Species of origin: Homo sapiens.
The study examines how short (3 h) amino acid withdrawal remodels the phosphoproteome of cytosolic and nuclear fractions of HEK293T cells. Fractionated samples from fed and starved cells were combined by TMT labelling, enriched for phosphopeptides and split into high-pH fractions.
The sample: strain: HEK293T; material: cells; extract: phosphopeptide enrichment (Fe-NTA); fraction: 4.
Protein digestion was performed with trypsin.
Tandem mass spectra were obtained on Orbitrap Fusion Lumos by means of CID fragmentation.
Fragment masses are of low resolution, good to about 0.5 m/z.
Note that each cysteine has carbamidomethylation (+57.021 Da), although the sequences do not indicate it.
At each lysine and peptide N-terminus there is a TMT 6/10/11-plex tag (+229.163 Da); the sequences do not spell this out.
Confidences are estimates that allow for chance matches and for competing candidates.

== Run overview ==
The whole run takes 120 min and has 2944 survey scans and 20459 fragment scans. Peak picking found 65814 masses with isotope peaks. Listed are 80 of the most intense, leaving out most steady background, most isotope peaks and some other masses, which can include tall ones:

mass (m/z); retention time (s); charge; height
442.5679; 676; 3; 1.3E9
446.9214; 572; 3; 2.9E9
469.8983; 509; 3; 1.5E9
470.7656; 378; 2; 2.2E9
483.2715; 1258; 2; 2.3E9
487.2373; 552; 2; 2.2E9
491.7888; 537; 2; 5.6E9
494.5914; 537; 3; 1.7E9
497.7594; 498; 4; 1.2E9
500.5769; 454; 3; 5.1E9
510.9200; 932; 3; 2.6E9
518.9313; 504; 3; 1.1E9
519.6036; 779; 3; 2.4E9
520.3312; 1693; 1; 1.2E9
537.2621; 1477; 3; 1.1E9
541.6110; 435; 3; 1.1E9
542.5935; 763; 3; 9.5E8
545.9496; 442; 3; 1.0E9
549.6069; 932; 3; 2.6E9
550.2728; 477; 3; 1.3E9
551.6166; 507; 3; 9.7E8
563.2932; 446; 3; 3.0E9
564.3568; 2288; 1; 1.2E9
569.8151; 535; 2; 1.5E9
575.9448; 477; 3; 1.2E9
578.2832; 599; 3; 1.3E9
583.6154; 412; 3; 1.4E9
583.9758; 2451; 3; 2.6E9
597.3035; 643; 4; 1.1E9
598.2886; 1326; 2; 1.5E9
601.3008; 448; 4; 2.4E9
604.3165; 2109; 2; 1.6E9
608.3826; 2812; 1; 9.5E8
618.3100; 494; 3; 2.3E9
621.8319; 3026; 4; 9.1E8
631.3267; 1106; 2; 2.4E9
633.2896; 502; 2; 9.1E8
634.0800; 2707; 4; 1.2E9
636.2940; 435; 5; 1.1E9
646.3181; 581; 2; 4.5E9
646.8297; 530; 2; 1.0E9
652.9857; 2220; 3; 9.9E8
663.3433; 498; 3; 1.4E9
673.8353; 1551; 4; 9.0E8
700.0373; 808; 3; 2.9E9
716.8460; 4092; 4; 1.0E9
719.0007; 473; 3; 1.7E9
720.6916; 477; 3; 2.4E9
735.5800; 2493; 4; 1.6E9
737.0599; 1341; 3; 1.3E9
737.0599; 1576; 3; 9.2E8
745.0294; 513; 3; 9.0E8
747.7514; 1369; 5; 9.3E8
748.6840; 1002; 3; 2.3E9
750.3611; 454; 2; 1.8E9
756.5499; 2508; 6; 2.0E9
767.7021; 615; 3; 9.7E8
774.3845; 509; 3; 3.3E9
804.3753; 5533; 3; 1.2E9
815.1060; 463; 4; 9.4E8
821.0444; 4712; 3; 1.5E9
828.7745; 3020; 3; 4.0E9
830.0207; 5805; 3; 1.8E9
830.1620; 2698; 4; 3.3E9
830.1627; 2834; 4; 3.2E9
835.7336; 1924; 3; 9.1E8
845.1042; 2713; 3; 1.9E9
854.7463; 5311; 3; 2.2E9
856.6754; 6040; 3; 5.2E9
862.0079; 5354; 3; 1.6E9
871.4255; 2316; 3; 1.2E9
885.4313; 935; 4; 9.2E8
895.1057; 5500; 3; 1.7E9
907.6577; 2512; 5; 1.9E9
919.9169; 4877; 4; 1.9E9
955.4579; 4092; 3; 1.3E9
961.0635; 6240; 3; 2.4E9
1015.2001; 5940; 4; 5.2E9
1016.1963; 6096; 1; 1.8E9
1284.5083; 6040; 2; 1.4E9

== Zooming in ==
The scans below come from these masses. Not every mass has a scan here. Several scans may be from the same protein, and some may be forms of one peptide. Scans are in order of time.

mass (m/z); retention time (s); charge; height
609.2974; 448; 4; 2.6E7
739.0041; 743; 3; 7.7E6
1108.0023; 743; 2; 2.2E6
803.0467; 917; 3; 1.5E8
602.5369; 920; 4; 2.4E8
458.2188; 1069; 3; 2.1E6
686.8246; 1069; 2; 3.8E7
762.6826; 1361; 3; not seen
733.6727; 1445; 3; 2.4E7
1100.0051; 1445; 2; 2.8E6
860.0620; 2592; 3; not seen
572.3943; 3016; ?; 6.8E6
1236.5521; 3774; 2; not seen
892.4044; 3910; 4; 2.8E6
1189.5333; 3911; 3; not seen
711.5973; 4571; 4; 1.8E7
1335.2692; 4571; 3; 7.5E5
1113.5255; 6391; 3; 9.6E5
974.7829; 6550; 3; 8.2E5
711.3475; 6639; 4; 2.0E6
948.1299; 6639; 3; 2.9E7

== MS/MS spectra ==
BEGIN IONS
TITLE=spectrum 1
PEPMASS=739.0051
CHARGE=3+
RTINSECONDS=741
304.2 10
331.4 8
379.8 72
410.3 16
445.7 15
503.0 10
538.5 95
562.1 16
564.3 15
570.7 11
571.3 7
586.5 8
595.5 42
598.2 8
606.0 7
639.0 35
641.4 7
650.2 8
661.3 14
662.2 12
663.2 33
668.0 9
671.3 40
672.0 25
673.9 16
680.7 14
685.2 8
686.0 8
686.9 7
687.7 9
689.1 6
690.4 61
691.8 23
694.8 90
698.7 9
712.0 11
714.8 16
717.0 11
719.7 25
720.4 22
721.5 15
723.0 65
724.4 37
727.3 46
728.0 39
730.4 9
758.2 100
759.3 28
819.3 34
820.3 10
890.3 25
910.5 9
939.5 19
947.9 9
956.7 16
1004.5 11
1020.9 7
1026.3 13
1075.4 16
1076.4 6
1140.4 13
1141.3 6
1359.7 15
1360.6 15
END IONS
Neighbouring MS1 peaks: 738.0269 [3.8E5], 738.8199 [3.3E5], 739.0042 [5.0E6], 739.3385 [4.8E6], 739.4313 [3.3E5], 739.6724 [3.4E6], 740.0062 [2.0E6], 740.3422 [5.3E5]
Plausible peptides:
  M[Oxidation]SQGAVANANST[Phospho]PPPYER, 95%
From: RNA-binding protein 14 (RBM14, Q96PK6)
Identified fragments: 331.4 [y5^2+]; 379.8 [y6^2+]; 538.5 [b9^2+]; 564.3 [y4]; 570.7 [y9^2+]; 595.5 [b10^2+]; 606.0 [y10^2+]; 639.0 [b11^2+]; 650.2 [y12-H3PO4^2+]; 661.3 [y5]; 663.2 [y11^2+]; 698.7 [y12^2+]; 758.2 [y6]; 759.3 [y6 isotope]; 819.3 [b6]; 820.3 [b6 isotope]; 890.3 [b7]; 956.7 [b16^2+]; 1004.5 [b8]; 1020.9 [b17^2+]; 1026.3 [y8]; 1075.4 [b9]; 1076.4 [b9 isotope]; 1140.4 [y9]; 1141.3 [y9 isotope]

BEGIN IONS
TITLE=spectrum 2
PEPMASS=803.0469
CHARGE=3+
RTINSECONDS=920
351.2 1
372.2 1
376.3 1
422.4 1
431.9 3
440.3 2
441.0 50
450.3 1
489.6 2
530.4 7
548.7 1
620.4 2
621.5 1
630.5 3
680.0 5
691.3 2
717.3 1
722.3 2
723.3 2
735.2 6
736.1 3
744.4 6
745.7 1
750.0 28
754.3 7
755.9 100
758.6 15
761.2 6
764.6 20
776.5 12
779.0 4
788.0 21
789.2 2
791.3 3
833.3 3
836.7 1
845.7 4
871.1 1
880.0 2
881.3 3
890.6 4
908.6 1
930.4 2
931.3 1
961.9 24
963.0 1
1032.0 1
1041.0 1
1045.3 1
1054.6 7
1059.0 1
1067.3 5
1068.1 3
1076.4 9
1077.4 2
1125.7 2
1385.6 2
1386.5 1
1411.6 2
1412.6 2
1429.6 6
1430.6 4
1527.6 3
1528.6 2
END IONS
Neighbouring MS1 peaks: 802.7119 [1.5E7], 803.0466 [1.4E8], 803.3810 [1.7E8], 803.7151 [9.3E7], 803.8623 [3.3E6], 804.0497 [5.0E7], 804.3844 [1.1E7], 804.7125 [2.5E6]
Plausible peptides:
  GYTS[Phospho]DSEVYTDHGRPGK, 75%
  GYTSDS[Phospho]EVYTDHGRPGK, 10%
  GYT[Phospho]SDSEVYTDHGRPGK, 10%
The doubt is over which residue is modified.
From: Golgi-specific brefeldin A-resistance guanine nucleotide exchange factor 1 (GBF1, Q92538)
Identified fragments under the best match: 441.0 [y6^2+]; 530.4 [y3]; 620.4 [b4-H3PO4]; 621.5 [b4-H3PO4 isotope]; 630.5 [y9^2+]; 680.0 [y10^2+]; 744.4 [y11^2+]; 764.6 [b11^2+]; 779.0 [y12-H2O^2+]; 788.0 [y12^2+]; 833.3 [b5]; 845.7 [y13^2+]; 880.0 [y14-H3PO4^2+]; 890.6 [b14-H3PO4^2+]; 1429.6 [b11-H3PO4]; 1430.6 [b11-H3PO4 isotope]; 1527.6 [b11]; 1528.6 [b11 isotope]

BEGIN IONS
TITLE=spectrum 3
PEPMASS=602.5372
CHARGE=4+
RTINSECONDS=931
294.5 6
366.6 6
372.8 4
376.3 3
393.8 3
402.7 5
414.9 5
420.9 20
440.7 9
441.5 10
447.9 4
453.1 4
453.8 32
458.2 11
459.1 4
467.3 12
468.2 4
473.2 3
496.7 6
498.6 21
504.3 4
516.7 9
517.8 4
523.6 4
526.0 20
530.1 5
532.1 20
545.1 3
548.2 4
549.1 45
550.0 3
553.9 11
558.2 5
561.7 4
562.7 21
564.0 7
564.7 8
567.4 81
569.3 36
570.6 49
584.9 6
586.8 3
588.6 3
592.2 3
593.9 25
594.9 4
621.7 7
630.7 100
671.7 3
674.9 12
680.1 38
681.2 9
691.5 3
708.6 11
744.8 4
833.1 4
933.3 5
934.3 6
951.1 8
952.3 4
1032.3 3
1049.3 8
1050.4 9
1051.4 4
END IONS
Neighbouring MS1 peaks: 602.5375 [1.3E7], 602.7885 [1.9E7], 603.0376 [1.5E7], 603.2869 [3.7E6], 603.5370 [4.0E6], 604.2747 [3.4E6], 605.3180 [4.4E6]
Plausible peptides:
  GYTS[Phospho]DSEVYTDHGRPGK, 50%
  GYT[Phospho]SDSEVYTDHGRPGK, 25%
  GYTSDS[Phospho]EVYTDHGRPGK, 20%
The doubt is over which residue is modified.
From: Golgi-specific brefeldin A-resistance guanine nucleotide exchange factor 1 (GBF1, Q92538)
Identified fragments under the best match: 376.3 [y1]; 420.9 [y9^3+]; 440.7 [y6^2+]; 453.8 [y10^3+]; 498.6 [y7^2+]; 526.0 [b8-H3PO4^2+ or y12^3+]; 549.1 [y8^2+]; 630.7 [y9^2+]; 680.1 [y10^2+]; 1049.3 [b7]; 1050.4 [b8-H3PO4]; 1051.4 [b8-H3PO4 isotope]

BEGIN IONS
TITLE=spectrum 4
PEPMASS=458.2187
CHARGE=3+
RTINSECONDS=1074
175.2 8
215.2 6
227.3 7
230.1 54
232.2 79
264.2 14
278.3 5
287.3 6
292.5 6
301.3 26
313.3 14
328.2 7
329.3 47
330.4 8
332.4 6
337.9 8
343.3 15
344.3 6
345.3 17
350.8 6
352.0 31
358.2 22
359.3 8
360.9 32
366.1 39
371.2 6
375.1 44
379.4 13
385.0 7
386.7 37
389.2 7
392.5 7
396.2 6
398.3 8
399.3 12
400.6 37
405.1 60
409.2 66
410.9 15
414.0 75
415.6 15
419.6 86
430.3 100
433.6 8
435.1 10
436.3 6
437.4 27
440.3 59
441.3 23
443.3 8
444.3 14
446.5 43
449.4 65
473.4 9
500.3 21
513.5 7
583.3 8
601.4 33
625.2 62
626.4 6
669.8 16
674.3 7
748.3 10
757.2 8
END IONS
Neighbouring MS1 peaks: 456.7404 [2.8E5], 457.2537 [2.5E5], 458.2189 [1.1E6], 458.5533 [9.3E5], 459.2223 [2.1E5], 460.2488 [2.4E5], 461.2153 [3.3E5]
Plausible peptides:
  GVNTFS[Phospho]PEGR, 99%
From: Proteasome subunit alpha type-5 (PSMA5, P28066)
Identified fragments: 175.2 [y1]; 215.2 [y2-NH3]; 232.2 [y2]; 264.2 [y5-H3PO4^2+]; 287.3 [b1]; 301.3 [b4^2+]; 313.3 [y5^2+]; 337.9 [y6-H3PO4^2+]; 358.2 [a2]; 375.1 [b5^2+]; 386.7 [y6^2+]; 409.2 [b6-H3PO4^2+]; 437.4 [y7^2+]; 449.4 [b6-H2O^2+]; 500.3 [b3]; 583.3 [b4-H2O]; 601.4 [b4]; 625.2 [y5]; 626.4 [y5 isotope]; 674.3 [y6-H3PO4]; 748.3 [b5]

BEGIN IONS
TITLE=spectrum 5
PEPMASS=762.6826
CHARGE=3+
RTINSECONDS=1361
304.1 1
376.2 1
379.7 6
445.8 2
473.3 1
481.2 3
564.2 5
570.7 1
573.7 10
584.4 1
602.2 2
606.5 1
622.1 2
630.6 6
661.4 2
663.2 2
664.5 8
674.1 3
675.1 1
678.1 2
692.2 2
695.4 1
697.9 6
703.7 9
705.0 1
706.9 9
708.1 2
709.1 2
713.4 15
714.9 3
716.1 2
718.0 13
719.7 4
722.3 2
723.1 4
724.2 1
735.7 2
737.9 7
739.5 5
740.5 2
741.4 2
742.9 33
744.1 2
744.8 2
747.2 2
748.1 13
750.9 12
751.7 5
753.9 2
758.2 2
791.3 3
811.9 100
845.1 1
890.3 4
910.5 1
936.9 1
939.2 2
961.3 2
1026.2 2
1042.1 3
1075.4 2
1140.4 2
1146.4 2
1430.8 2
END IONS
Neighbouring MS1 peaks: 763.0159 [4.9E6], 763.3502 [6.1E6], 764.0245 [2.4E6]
Compared with scan 1, this peptide measures about 71.03 Da heavier. The peaks in common include scan 1's y4, y5, y6, y6^2+ and y9. Moved by the same mass, divided by the ion's charge: that scan's b6 to 890.3 (b7 here), b7 to 961.3 (b8 here), b8 to 1075.4 (b9 here), b9 to 1146.4 (b10 here), b9^2+ to 573.7 (b10^2+ here).
Plausible peptides:
  SMSQGAVANANST[Phospho]PPPYER, 90%
  SMSQGAVANANS[Phospho]TPPPYER, 10%
The doubt is over which residue is modified.
From: RNA-binding protein 14 (RBM14, Q96PK6)
Identified fragments under the best match: 379.7 [y6^2+]; 564.2 [y4]; 573.7 [b10^2+]; 661.4 [y5]; 748.1 [y13^2+]; 758.2 [y6]; 791.3 [b6]; 811.9 [y15^2+]; 890.3 [b7]; 961.3 [b8]; 1075.4 [b9]; 1140.4 [y9]; 1146.4 [b10]

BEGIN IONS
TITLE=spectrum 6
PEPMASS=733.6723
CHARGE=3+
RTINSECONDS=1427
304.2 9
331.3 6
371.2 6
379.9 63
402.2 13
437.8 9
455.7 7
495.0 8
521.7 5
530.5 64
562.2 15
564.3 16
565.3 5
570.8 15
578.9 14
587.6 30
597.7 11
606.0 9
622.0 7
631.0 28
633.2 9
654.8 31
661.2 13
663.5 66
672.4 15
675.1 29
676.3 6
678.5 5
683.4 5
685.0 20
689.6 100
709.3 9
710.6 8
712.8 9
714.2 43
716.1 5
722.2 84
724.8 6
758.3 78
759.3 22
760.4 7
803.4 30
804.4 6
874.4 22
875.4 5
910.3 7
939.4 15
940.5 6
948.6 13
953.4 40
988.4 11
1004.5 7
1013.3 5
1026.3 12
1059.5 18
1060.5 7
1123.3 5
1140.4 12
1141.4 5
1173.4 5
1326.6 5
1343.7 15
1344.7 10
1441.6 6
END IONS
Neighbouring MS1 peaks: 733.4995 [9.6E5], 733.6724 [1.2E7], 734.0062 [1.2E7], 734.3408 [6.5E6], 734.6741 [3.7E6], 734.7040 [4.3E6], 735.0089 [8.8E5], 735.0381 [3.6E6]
Against scan 1, the neutral mass is about 16.00 Da lighter. Shared peaks include scan 1's y5^2+, y6, y6^2+, y8, y9, y9^2+, y10^2+ and y11^2+. Moved by the same mass, divided by the ion's charge: that scan's b6 to 803.4, b7 to 874.4, b8 to 988.4, b9 to 1059.5, b9^2+ to 530.5.
Plausible peptides:
  MSQGAVANANST[Phospho]PPPYER, 90%
  MSQGAVANANS[Phospho]TPPPYER, 5%
The doubt is over which residue is modified.
From: RNA-binding protein 14 (RBM14, Q96PK6)
Identified fragments under the best match: 304.2 [y2]; 331.3 [y5^2+]; 379.9 [y6^2+]; 402.2 [b6^2+]; 437.8 [b7^2+]; 530.5 [b9^2+]; 562.2 [y9-NH3^2+ or y9-H2O^2+]; 564.3 [y4]; 565.3 [y4 isotope]; 570.8 [y9^2+]; 587.6 [b10^2+]; 597.7 [y10-NH3^2+ or y10-H2O^2+]; 606.0 [y10^2+]; 622.0 [b11-H2O^2+]; 631.0 [b11^2+]; 633.2 [b4]; 661.2 [y5]; 663.5 [y11^2+]; 672.4 [b12-H3PO4^2+]; 712.8 [b12-H2O^2+ or b12-NH3^2+]; 758.3 [y6]; 759.3 [y6 isotope]; 803.4 [b6]; 804.4 [b6 isotope]; 874.4 [b7]; 875.4 [b7 isotope]; 939.4 [y7]; 940.5 [y7 isotope]; 948.6 [b16^2+]; 988.4 [b8]; 1026.3 [y8]; 1059.5 [b9]; 1060.5 [b9 isotope]; 1140.4 [y9]; 1141.4 [y9 isotope]; 1173.4 [b10]; 1343.7 [b12-H3PO4]; 1344.7 [b12-H3PO4 isotope]; 1441.6 [b12]

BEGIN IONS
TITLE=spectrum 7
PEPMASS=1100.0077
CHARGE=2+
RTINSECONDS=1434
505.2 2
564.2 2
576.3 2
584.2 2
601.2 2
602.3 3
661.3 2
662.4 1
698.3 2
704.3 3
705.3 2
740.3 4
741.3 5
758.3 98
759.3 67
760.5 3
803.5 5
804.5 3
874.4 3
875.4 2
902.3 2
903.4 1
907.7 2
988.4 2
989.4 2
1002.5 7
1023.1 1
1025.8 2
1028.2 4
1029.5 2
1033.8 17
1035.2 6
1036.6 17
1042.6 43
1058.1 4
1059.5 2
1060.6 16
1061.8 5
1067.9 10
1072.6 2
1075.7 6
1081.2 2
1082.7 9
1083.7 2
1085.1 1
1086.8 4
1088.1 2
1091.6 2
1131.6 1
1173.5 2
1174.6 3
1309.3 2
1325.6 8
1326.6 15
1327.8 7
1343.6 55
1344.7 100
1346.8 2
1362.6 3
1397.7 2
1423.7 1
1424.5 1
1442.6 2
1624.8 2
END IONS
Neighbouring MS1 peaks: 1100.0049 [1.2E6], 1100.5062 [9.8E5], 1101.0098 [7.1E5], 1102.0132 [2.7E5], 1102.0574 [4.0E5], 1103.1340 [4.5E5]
The same neutral mass as scan 6, in a different charge state and at about the same time. Recurring here: scan 6's b6, b7, b9, b10 and y6.
Plausible peptides:
  MSQGAVANANST[Phospho]PPPYER, 55%
  MSQGAVANANS[Phospho]TPPPYER, 40%
The doubt is over which residue is modified.
From: RNA-binding protein 14 (RBM14, Q96PK6)
Identified fragments under the best match: 704.3 [b5]; 705.3 [b5 isotope]; 740.3 [y6-H2O]; 741.3 [y6-NH3]; 758.3 [y6]; 803.5 [b6]; 804.5 [b6 isotope]; 874.4 [b7]; 1042.6 [y9-H3PO4]; 1059.5 [b9]; 1173.5 [b10]; 1325.6 [y11]; 1343.6 [b12-H3PO4]; 1397.7 [y13-H3PO4]

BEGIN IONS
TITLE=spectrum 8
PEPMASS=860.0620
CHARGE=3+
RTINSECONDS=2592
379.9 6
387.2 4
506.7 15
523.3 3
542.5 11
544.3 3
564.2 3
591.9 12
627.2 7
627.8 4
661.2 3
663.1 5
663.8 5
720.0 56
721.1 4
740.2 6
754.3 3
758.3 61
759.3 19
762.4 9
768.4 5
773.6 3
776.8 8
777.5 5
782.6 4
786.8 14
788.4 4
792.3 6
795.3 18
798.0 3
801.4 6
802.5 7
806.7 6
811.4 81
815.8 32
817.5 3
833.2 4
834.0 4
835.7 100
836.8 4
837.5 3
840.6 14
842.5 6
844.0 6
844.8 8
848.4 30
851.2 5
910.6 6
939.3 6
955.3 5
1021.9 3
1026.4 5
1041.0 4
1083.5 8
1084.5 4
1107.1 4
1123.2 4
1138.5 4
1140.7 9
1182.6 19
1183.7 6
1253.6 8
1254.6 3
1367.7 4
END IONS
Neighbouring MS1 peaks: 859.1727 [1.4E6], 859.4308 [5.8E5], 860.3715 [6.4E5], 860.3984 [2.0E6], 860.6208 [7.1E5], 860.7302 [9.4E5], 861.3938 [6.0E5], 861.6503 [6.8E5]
Relative to scan 1, this peptide measures about 363.17 Da heavier. Shared peaks include scan 1's y4, y5, y6, y8 and y9. Shifted by that mass, divided by the ion's charge: that scan's b6 to 1182.6 (b9 here), b7 to 1253.6 (b10 here), b8 to 1367.7 (b11 here), b9^2+ to 720.0 (b12^2+ here).
Plausible peptides:
  YLSM[Oxidation]SQGAVANANST[Phospho]PPPYER, 70%
  YLSM[Oxidation]SQGAVANANS[Phospho]TPPPYER, 30%
The doubt is over which residue is modified.
From: RNA-binding protein 14 (RBM14, Q96PK6)
Identified fragments under the best match: 542.5 [b8^2+]; 564.2 [y4]; 591.9 [b9^2+]; 661.2 [y5]; 720.0 [b12^2+]; 758.3 [y6]; 759.3 [y6 isotope]; 811.4 [b14-H2O^2+]; 910.6 [b16-H3PO4^2+]; 939.3 [y7]; 955.3 [b6]; 1026.4 [y8]; 1083.5 [b8]; 1084.5 [b8 isotope]; 1140.7 [y9]; 1182.6 [b9]; 1183.7 [b9 isotope]; 1253.6 [b10]; 1254.6 [b10 isotope]; 1367.7 [b11]

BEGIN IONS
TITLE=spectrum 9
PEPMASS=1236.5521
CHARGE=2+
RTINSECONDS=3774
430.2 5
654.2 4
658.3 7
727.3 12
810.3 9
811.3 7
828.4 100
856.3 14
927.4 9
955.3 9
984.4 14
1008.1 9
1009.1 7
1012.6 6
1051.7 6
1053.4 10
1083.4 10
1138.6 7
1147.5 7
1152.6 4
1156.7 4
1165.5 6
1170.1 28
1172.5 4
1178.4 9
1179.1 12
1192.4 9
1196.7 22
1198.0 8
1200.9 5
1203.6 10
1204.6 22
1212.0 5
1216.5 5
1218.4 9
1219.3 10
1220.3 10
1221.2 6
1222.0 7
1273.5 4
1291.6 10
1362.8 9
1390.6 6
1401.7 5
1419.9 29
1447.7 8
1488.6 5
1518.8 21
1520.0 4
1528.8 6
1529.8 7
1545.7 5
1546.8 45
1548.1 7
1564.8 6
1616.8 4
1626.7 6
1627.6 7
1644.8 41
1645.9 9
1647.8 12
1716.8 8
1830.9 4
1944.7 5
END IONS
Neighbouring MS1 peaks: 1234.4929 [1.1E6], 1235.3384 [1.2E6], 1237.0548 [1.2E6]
Plausible peptides:
  AENNS[Phospho]EVGASGYGVPGPTWDR, 99%
From: ATP-dependent RNA helicase A (DHX9, Q08211)
Identified fragments: 430.2 [b2]; 658.3 [b4]; 727.3 [b5-H3PO4]; 810.3 [y7-H2O]; 828.4 [y7]; 856.3 [b6-H3PO4]; 927.4 [y8]; 955.3 [b7-H3PO4]; 984.4 [y9]; 1012.6 [b8-H3PO4]; 1053.4 [b7]; 1147.5 [y10]; 1204.6 [y11]; 1273.5 [y12-H2O]; 1291.6 [y12]; 1362.8 [y13]; 1390.6 [b12-H3PO4]; 1401.7 [y14-H2O]; 1447.7 [b13-H3PO4]; 1488.6 [b12]; 1518.8 [y15]; 1528.8 [b13-NH3]; 1529.8 [b13-NH3 isotope]; 1545.7 [b13]; 1546.8 [b14-H3PO4]; 1616.8 [a14]; 1626.7 [b14-H2O]; 1627.6 [b14-NH3]; 1644.8 [b14]; 1645.9 [b14 isotope]; 1647.8 [y16]; 1716.8 [y17-H3PO4]; 1830.9 [y18-H3PO4]

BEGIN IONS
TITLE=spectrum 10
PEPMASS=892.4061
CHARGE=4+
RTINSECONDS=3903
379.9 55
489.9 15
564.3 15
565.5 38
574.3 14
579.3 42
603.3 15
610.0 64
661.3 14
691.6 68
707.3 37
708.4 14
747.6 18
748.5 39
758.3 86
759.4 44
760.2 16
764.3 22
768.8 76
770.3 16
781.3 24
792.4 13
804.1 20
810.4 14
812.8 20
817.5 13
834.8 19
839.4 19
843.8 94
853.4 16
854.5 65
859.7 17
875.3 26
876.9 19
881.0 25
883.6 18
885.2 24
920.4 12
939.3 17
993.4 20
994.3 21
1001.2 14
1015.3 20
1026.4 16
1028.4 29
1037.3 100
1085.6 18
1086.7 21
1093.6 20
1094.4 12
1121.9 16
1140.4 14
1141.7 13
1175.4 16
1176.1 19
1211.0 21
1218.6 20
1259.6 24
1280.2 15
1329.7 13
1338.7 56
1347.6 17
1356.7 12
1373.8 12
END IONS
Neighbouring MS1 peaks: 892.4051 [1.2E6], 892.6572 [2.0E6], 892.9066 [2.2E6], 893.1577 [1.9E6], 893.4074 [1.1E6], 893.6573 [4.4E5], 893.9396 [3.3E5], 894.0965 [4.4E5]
Against scan 1, this peptide measures about 1351.60 Da heavier. The peaks in common include scan 1's y4, y5, y6, y6^2+, y8 and y9.
Plausible peptides:
  AYDGAGQPSAAYLSM[Oxidation]SQGAVANANST[Phospho]PPPYER, 65%
  AYDGAGQPSAAYLSM[Oxidation]SQGAVANANS[Phospho]TPPPYER, 30%
The doubt is over which residue is modified.
From: RNA-binding protein 14 (RBM14, Q96PK6)
Identified fragments under the best match: 379.9 [y6^2+]; 564.3 [y4]; 579.3 [b3]; 610.0 [b11^2+]; 661.3 [y5]; 707.3 [b5]; 708.4 [b5 isotope]; 748.5 [y13^2+]; 758.3 [y6]; 759.4 [y6 isotope]; 764.3 [b6]; 876.9 [y16^2+]; 939.3 [y7]; 993.4 [y18^2+]; 1001.2 [b18^2+]; 1026.4 [y8]; 1037.3 [y19^2+]; 1093.6 [y20^2+]; 1140.4 [y9]; 1211.0 [y22^2+]; 1218.6 [b11]

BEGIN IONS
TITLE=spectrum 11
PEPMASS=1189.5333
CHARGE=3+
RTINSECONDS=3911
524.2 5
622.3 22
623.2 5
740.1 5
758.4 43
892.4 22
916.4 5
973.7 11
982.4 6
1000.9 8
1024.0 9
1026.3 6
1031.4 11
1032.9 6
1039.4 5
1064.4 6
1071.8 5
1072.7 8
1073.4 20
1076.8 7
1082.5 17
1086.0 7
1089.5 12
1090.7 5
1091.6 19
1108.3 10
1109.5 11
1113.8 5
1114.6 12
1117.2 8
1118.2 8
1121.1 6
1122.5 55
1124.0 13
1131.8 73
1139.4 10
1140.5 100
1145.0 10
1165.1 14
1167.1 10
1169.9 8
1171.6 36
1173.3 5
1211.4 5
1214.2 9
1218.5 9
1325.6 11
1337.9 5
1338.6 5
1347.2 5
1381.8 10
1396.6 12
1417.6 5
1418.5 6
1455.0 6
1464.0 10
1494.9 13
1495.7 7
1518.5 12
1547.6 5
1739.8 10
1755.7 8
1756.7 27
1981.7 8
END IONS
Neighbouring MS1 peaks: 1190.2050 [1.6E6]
Relative to scan 1, this peptide measures about 1351.58 Da heavier. The peaks in common include scan 1's y6, y8 and y9. Shifted by that mass, divided by the ion's charge: that scan's b9^2+ to 1214.2 (b23^2+ here).
Plausible peptides:
  AYDGAGQPSAAYLSM[Oxidation]SQGAVANANST[Phospho]PPPYER, 60%
  AYDGAGQPSAAYLSM[Oxidation]SQGAVANANS[Phospho]TPPPYER, 30%
The doubt is over which residue is modified.
From: RNA-binding protein 14 (RBM14, Q96PK6)
Identified fragments under the best match: 758.4 [y6]; 892.4 [b7]; 1000.9 [b18^2+]; 1026.3 [y8]; 1086.0 [b20^2+]; 1122.5 [y9-H2O]; 1140.5 [y9]; 1211.4 [y10]; 1214.2 [b23^2+]; 1218.5 [b11]; 1325.6 [y11]; 1381.8 [y27-H3PO4^2+ or b12]; 1396.6 [y12]; 1494.9 [y29^2+]

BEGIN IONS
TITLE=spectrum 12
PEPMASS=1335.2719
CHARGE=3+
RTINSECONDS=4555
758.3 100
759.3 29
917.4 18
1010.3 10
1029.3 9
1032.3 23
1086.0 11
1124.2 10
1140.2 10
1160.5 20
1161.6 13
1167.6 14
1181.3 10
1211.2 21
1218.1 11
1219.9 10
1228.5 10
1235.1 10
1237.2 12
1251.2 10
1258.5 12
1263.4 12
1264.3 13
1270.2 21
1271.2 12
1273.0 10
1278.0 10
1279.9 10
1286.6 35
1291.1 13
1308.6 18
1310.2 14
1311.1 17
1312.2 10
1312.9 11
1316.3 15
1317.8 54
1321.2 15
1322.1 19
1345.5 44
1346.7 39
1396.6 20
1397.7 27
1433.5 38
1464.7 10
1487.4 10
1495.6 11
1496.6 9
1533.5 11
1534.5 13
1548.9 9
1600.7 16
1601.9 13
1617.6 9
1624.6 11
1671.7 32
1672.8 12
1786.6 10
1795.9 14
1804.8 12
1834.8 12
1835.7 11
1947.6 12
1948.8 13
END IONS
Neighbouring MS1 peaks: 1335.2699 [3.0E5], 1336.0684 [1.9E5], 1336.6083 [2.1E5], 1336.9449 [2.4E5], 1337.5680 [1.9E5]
Plausible peptides:
  GQPGNAYDGAGQPSAAYLSMSQGAVANANST[Phospho]PPPYER, 65%
  GQPGNAYDGAGQPSAAYLSMSQGAVANANS[Phospho]TPPPYER, 25%
The doubt is over which residue is modified.
From: RNA-binding protein 14 (RBM14, Q96PK6)
Identified fragments under the best match: 758.3 [y6]; 759.3 [y6 isotope]; 917.4 [b7]; 1032.3 [b8]; 1160.5 [b10]; 1161.6 [b10 isotope]; 1321.2 [y25-H2O^2+]; 1345.5 [b12]; 1346.7 [b12 isotope]; 1396.6 [y12]; 1495.6 [y13]; 1496.6 [y13 isotope]; 1600.7 [b15]; 1601.9 [b15 isotope]; 1671.7 [b16]; 1672.8 [b16 isotope]; 1834.8 [b17]; 1835.7 [b17 isotope]

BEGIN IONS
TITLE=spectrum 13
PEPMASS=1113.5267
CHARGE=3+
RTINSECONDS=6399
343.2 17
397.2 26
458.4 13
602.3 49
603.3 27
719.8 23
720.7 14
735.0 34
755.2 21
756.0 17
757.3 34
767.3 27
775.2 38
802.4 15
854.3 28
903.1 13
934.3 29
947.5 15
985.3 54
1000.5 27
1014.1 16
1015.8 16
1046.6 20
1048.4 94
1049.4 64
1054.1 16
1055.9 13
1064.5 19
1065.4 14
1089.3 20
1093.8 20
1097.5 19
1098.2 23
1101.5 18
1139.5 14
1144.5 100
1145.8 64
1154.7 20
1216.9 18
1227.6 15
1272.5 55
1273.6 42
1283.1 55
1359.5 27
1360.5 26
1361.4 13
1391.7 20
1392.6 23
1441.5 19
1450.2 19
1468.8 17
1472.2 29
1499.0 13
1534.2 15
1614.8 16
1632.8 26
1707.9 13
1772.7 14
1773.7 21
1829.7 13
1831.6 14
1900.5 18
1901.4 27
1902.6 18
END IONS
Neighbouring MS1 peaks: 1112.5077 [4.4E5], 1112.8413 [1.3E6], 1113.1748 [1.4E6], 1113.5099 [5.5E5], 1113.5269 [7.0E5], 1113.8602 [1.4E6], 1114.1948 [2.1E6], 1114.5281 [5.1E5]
Plausible peptides:
  S[Phospho]PPPSPGPLGYSSVGT[Phospho]PVGAPLS[Phospho]PVLDPAR, 40%
  S[Phospho]PPPSPGPLGYSS[Phospho]VGTPVGAPLS[Phospho]PVLDPAR, 15%
  S[Phospho]PPPSPGPLGYS[Phospho]SVGTPVGAPLS[Phospho]PVLDPAR, 10%
  S[Phospho]PPPS[Phospho]PGPLGYSSVGTPVGAPLS[Phospho]PVLDPAR, 10%
  something unlisted, 25%
The doubt is over which residue is modified.
From: Zinc finger protein ZIC 5 (ZIC5, Q96T25), if the peptide is right
Identified fragments under the best match: 343.2 [y3]; 397.2 [b1]; 735.0 [y14^2+]; 757.3 [b5-H2O]; 767.3 [y7]; 775.2 [b5]; 934.3 [y8]; 985.3 [b18-H3PO4^2+]; 1046.6 [y10-H3PO4]; 1097.5 [b21-H3PO4^2+]; 1098.2 [b20^2+]; 1139.5 [b9]; 1144.5 [y10]; 1272.5 [y12]; 1273.6 [y12 isotope]; 1283.1 [y25^2+]; 1359.5 [b11]; 1360.5 [b11 isotope]; 1392.6 [b26-H3PO4^2+]; 1441.5 [b26^2+]; 1468.8 [y14]; 1472.2 [y29^2+]; 1499.0 [b27^2+]; 1534.2 [b29-H3PO4^2+]; 1614.8 [b14-H2O]; 1632.8 [b14]; 1772.7 [b16-H3PO4]

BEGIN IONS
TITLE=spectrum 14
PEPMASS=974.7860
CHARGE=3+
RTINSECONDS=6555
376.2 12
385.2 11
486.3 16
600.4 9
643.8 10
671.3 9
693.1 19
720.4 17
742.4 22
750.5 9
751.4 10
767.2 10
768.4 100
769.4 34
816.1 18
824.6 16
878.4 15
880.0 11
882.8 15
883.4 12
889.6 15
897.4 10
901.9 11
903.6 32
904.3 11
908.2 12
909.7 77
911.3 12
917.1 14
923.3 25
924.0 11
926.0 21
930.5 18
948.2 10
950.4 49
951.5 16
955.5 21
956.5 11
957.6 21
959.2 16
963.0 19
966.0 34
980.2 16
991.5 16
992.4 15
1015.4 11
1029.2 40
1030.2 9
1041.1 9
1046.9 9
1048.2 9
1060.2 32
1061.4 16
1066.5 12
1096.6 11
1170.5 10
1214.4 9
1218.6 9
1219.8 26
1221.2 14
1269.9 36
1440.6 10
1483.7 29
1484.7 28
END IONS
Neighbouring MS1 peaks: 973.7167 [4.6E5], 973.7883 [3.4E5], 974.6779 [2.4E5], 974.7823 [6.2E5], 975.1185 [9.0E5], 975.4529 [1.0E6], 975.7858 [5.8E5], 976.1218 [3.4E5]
Plausible peptides:
  VTFGEDLS[Phospho]PEVFDES[Phospho]LPANTPLR, 99%
From: Cell division cycle-associated protein 2 (CDCA2, Q69YH5)
Identified fragments: 385.2 [y3]; 486.3 [y4]; 600.4 [y5]; 671.3 [y6]; 720.4 [y12^2+]; 742.4 [b11^2+]; 750.5 [y7-H2O]; 768.4 [y7]; 769.4 [y7 isotope]; 816.1 [b12^2+]; 824.6 [b13-H3PO4^2+]; 878.4 [b6]; 950.4 [y9-H3PO4]; 951.5 [y9-H3PO4 isotope]; 966.0 [y16^2+]; 991.5 [b7]; 1029.2 [b16-H3PO4^2+]; 1269.9 [b20^2+]; 1483.7 [b11]; 1484.7 [b11 isotope]

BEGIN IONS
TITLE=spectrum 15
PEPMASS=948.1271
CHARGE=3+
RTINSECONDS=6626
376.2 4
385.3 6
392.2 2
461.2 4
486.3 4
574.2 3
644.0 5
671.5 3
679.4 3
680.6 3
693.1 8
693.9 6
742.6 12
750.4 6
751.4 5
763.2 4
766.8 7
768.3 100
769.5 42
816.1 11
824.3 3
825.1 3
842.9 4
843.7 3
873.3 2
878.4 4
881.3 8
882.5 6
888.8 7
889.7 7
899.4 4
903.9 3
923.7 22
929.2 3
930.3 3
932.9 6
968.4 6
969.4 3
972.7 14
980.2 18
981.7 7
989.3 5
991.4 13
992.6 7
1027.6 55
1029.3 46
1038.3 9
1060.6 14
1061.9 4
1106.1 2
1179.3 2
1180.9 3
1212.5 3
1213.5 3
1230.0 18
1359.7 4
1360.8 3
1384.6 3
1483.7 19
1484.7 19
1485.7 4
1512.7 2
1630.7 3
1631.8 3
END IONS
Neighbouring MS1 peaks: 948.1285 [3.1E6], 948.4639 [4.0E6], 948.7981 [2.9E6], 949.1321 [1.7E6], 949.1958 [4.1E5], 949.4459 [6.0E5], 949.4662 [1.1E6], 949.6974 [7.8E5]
Relative to scan 14, the neutral mass is about 79.98 Da lighter. Recurring here: that scan's b6, b7, b11, b11^2+, b12^2+, y3, y4 and y7. Shifted by that mass, divided by the ion's charge: scan 14's b20^2+ to 1230.0.
Plausible peptides:
  VTFGEDLS[Phospho]PEVFDESLPANTPLR, 99%
From: Cell division cycle-associated protein 2 (CDCA2, Q69YH5)
Identified fragments: 385.3 [y3]; 486.3 [y4]; 693.1 [b11-H3PO4^2+ or b10^2+]; 742.6 [b11^2+]; 750.4 [y7-H2O]; 763.2 [b5]; 766.8 [b12-H3PO4^2+]; 768.3 [y7]; 769.5 [y7 isotope]; 816.1 [b12^2+]; 824.3 [b13-H3PO4^2+]; 842.9 [y15^2+]; 873.3 [b13^2+]; 878.4 [b6]; 881.3 [y8]; 888.8 [b14-H3PO4^2+]; 968.4 [y9]; 969.4 [y9 isotope]; 972.7 [b15-H2O^2+]; 991.4 [b7]; 992.6 [b7 isotope]; 1029.3 [b16-H2O^2+]; 1038.3 [b16^2+]; 1060.6 [b8-H3PO4]; 1212.5 [y11]; 1213.5 [y11 isotope]; 1230.0 [b20^2+]; 1359.7 [y12]; 1360.8 [y12 isotope]; 1384.6 [b10]; 1483.7 [b11]; 1484.7 [b11 isotope]; 1630.7 [b12]; 1631.8 [b12 isotope]

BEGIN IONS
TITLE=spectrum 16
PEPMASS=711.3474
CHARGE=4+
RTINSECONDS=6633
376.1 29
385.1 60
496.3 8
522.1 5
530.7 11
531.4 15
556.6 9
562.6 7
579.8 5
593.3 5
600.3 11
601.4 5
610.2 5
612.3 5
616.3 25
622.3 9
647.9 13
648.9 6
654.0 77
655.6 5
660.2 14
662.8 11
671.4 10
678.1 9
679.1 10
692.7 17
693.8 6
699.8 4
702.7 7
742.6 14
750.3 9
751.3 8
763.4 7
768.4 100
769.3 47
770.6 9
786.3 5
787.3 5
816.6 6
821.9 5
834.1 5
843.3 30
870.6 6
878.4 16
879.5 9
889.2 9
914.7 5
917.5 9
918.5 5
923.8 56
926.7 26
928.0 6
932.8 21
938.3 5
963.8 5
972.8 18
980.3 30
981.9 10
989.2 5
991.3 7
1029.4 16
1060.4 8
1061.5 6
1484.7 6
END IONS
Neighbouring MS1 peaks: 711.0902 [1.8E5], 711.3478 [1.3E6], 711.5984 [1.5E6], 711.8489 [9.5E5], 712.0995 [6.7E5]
Same neutral mass as scan 15, in a different charge state and at about the same time. The peaks in common include that scan's b5, b6, b11^2+, y3, y7 and y15^2+.
Plausible peptides:
  VTFGEDLS[Phospho]PEVFDESLPANTPLR, 90%
From: Cell division cycle-associated protein 2 (CDCA2, Q69YH5)
Identified fragments: 385.1 [y3]; 496.3 [b7^2+]; 600.3 [y5]; 601.4 [y5 isotope]; 616.3 [b4-H2O]; 671.4 [y6]; 742.6 [b11^2+]; 750.3 [y7-H2O]; 763.4 [b5]; 768.4 [y7]; 769.3 [y7 isotope]; 843.3 [y15^2+]; 878.4 [b6]; 879.5 [b6 isotope]; 889.2 [b14-H3PO4^2+]; 917.5 [y16-H2O^2+]; 926.7 [y16^2+]; 932.8 [b15-H3PO4^2+]; 981.9 [b15^2+]; 989.2 [b16-H3PO4^2+]; 1029.4 [b16-H2O^2+ or b16-NH3^2+]; 1060.4 [b8-H3PO4]; 1061.5 [b8-H3PO4 isotope]

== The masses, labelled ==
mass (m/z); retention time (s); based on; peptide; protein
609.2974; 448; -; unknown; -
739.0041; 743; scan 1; M[Oxidation]SQGAVANANST[Phospho]PPPYER; RBM14
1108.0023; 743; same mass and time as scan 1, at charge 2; M[Oxidation]SQGAVANANST[Phospho]PPPYER; RBM14
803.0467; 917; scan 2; GYTS[Phospho]DSEVYTDHGRPGK (site uncertain); GBF1
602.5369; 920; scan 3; GYTS[Phospho]DSEVYTDHGRPGK (site uncertain); GBF1
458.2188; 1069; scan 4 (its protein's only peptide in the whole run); GVNTFS[Phospho]PEGR; PSMA5 (rests on one peptide)
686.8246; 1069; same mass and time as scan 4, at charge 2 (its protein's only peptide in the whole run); GVNTFS[Phospho]PEGR; PSMA5 (rests on one peptide)
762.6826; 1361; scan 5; SMSQGAVANANST[Phospho]PPPYER (site uncertain); RBM14
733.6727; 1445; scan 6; MSQGAVANANST[Phospho]PPPYER (site uncertain); RBM14
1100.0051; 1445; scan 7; MSQGAVANANST[Phospho]PPPYER (site uncertain); RBM14
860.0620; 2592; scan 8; YLSM[Oxidation]SQGAVANANST[Phospho]PPPYER (site uncertain); RBM14
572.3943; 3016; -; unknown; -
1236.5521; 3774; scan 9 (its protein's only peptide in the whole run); AENNS[Phospho]EVGASGYGVPGPTWDR; DHX9 (rests on one peptide)
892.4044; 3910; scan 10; AYDGAGQPSAAYLSM[Oxidation]SQGAVANANST[Phospho]PPPYER (site uncertain); RBM14
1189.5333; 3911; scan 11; AYDGAGQPSAAYLSM[Oxidation]SQGAVANANST[Phospho]PPPYER (site uncertain); RBM14
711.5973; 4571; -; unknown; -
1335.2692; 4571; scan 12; GQPGNAYDGAGQPSAAYLSMSQGAVANANST[Phospho]PPPYER (site uncertain); RBM14
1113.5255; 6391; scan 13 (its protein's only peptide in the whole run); S[Phospho]PPPSPGPLGYSSVGT[Phospho]PVGAPLS[Phospho]PVLDPAR (only a guess); ZIC5, if the peptide is right (rests on one peptide)
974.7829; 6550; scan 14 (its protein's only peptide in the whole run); VTFGEDLS[Phospho]PEVFDES[Phospho]LPANTPLR; CDCA2 (rests on one peptide)
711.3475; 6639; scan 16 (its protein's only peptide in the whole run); VTFGEDLS[Phospho]PEVFDESLPANTPLR; CDCA2 (rests on one peptide)
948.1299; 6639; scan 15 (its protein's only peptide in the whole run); VTFGEDLS[Phospho]PEVFDESLPANTPLR; CDCA2 (rests on one peptide)

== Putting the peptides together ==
- Scans 1, 5, 6, 7, 8, 10, 11 and 12: 5 peptides of RNA-binding protein 14 (RBM14, Q96PK6). These scans cover residues 542-578 of its 669 residues.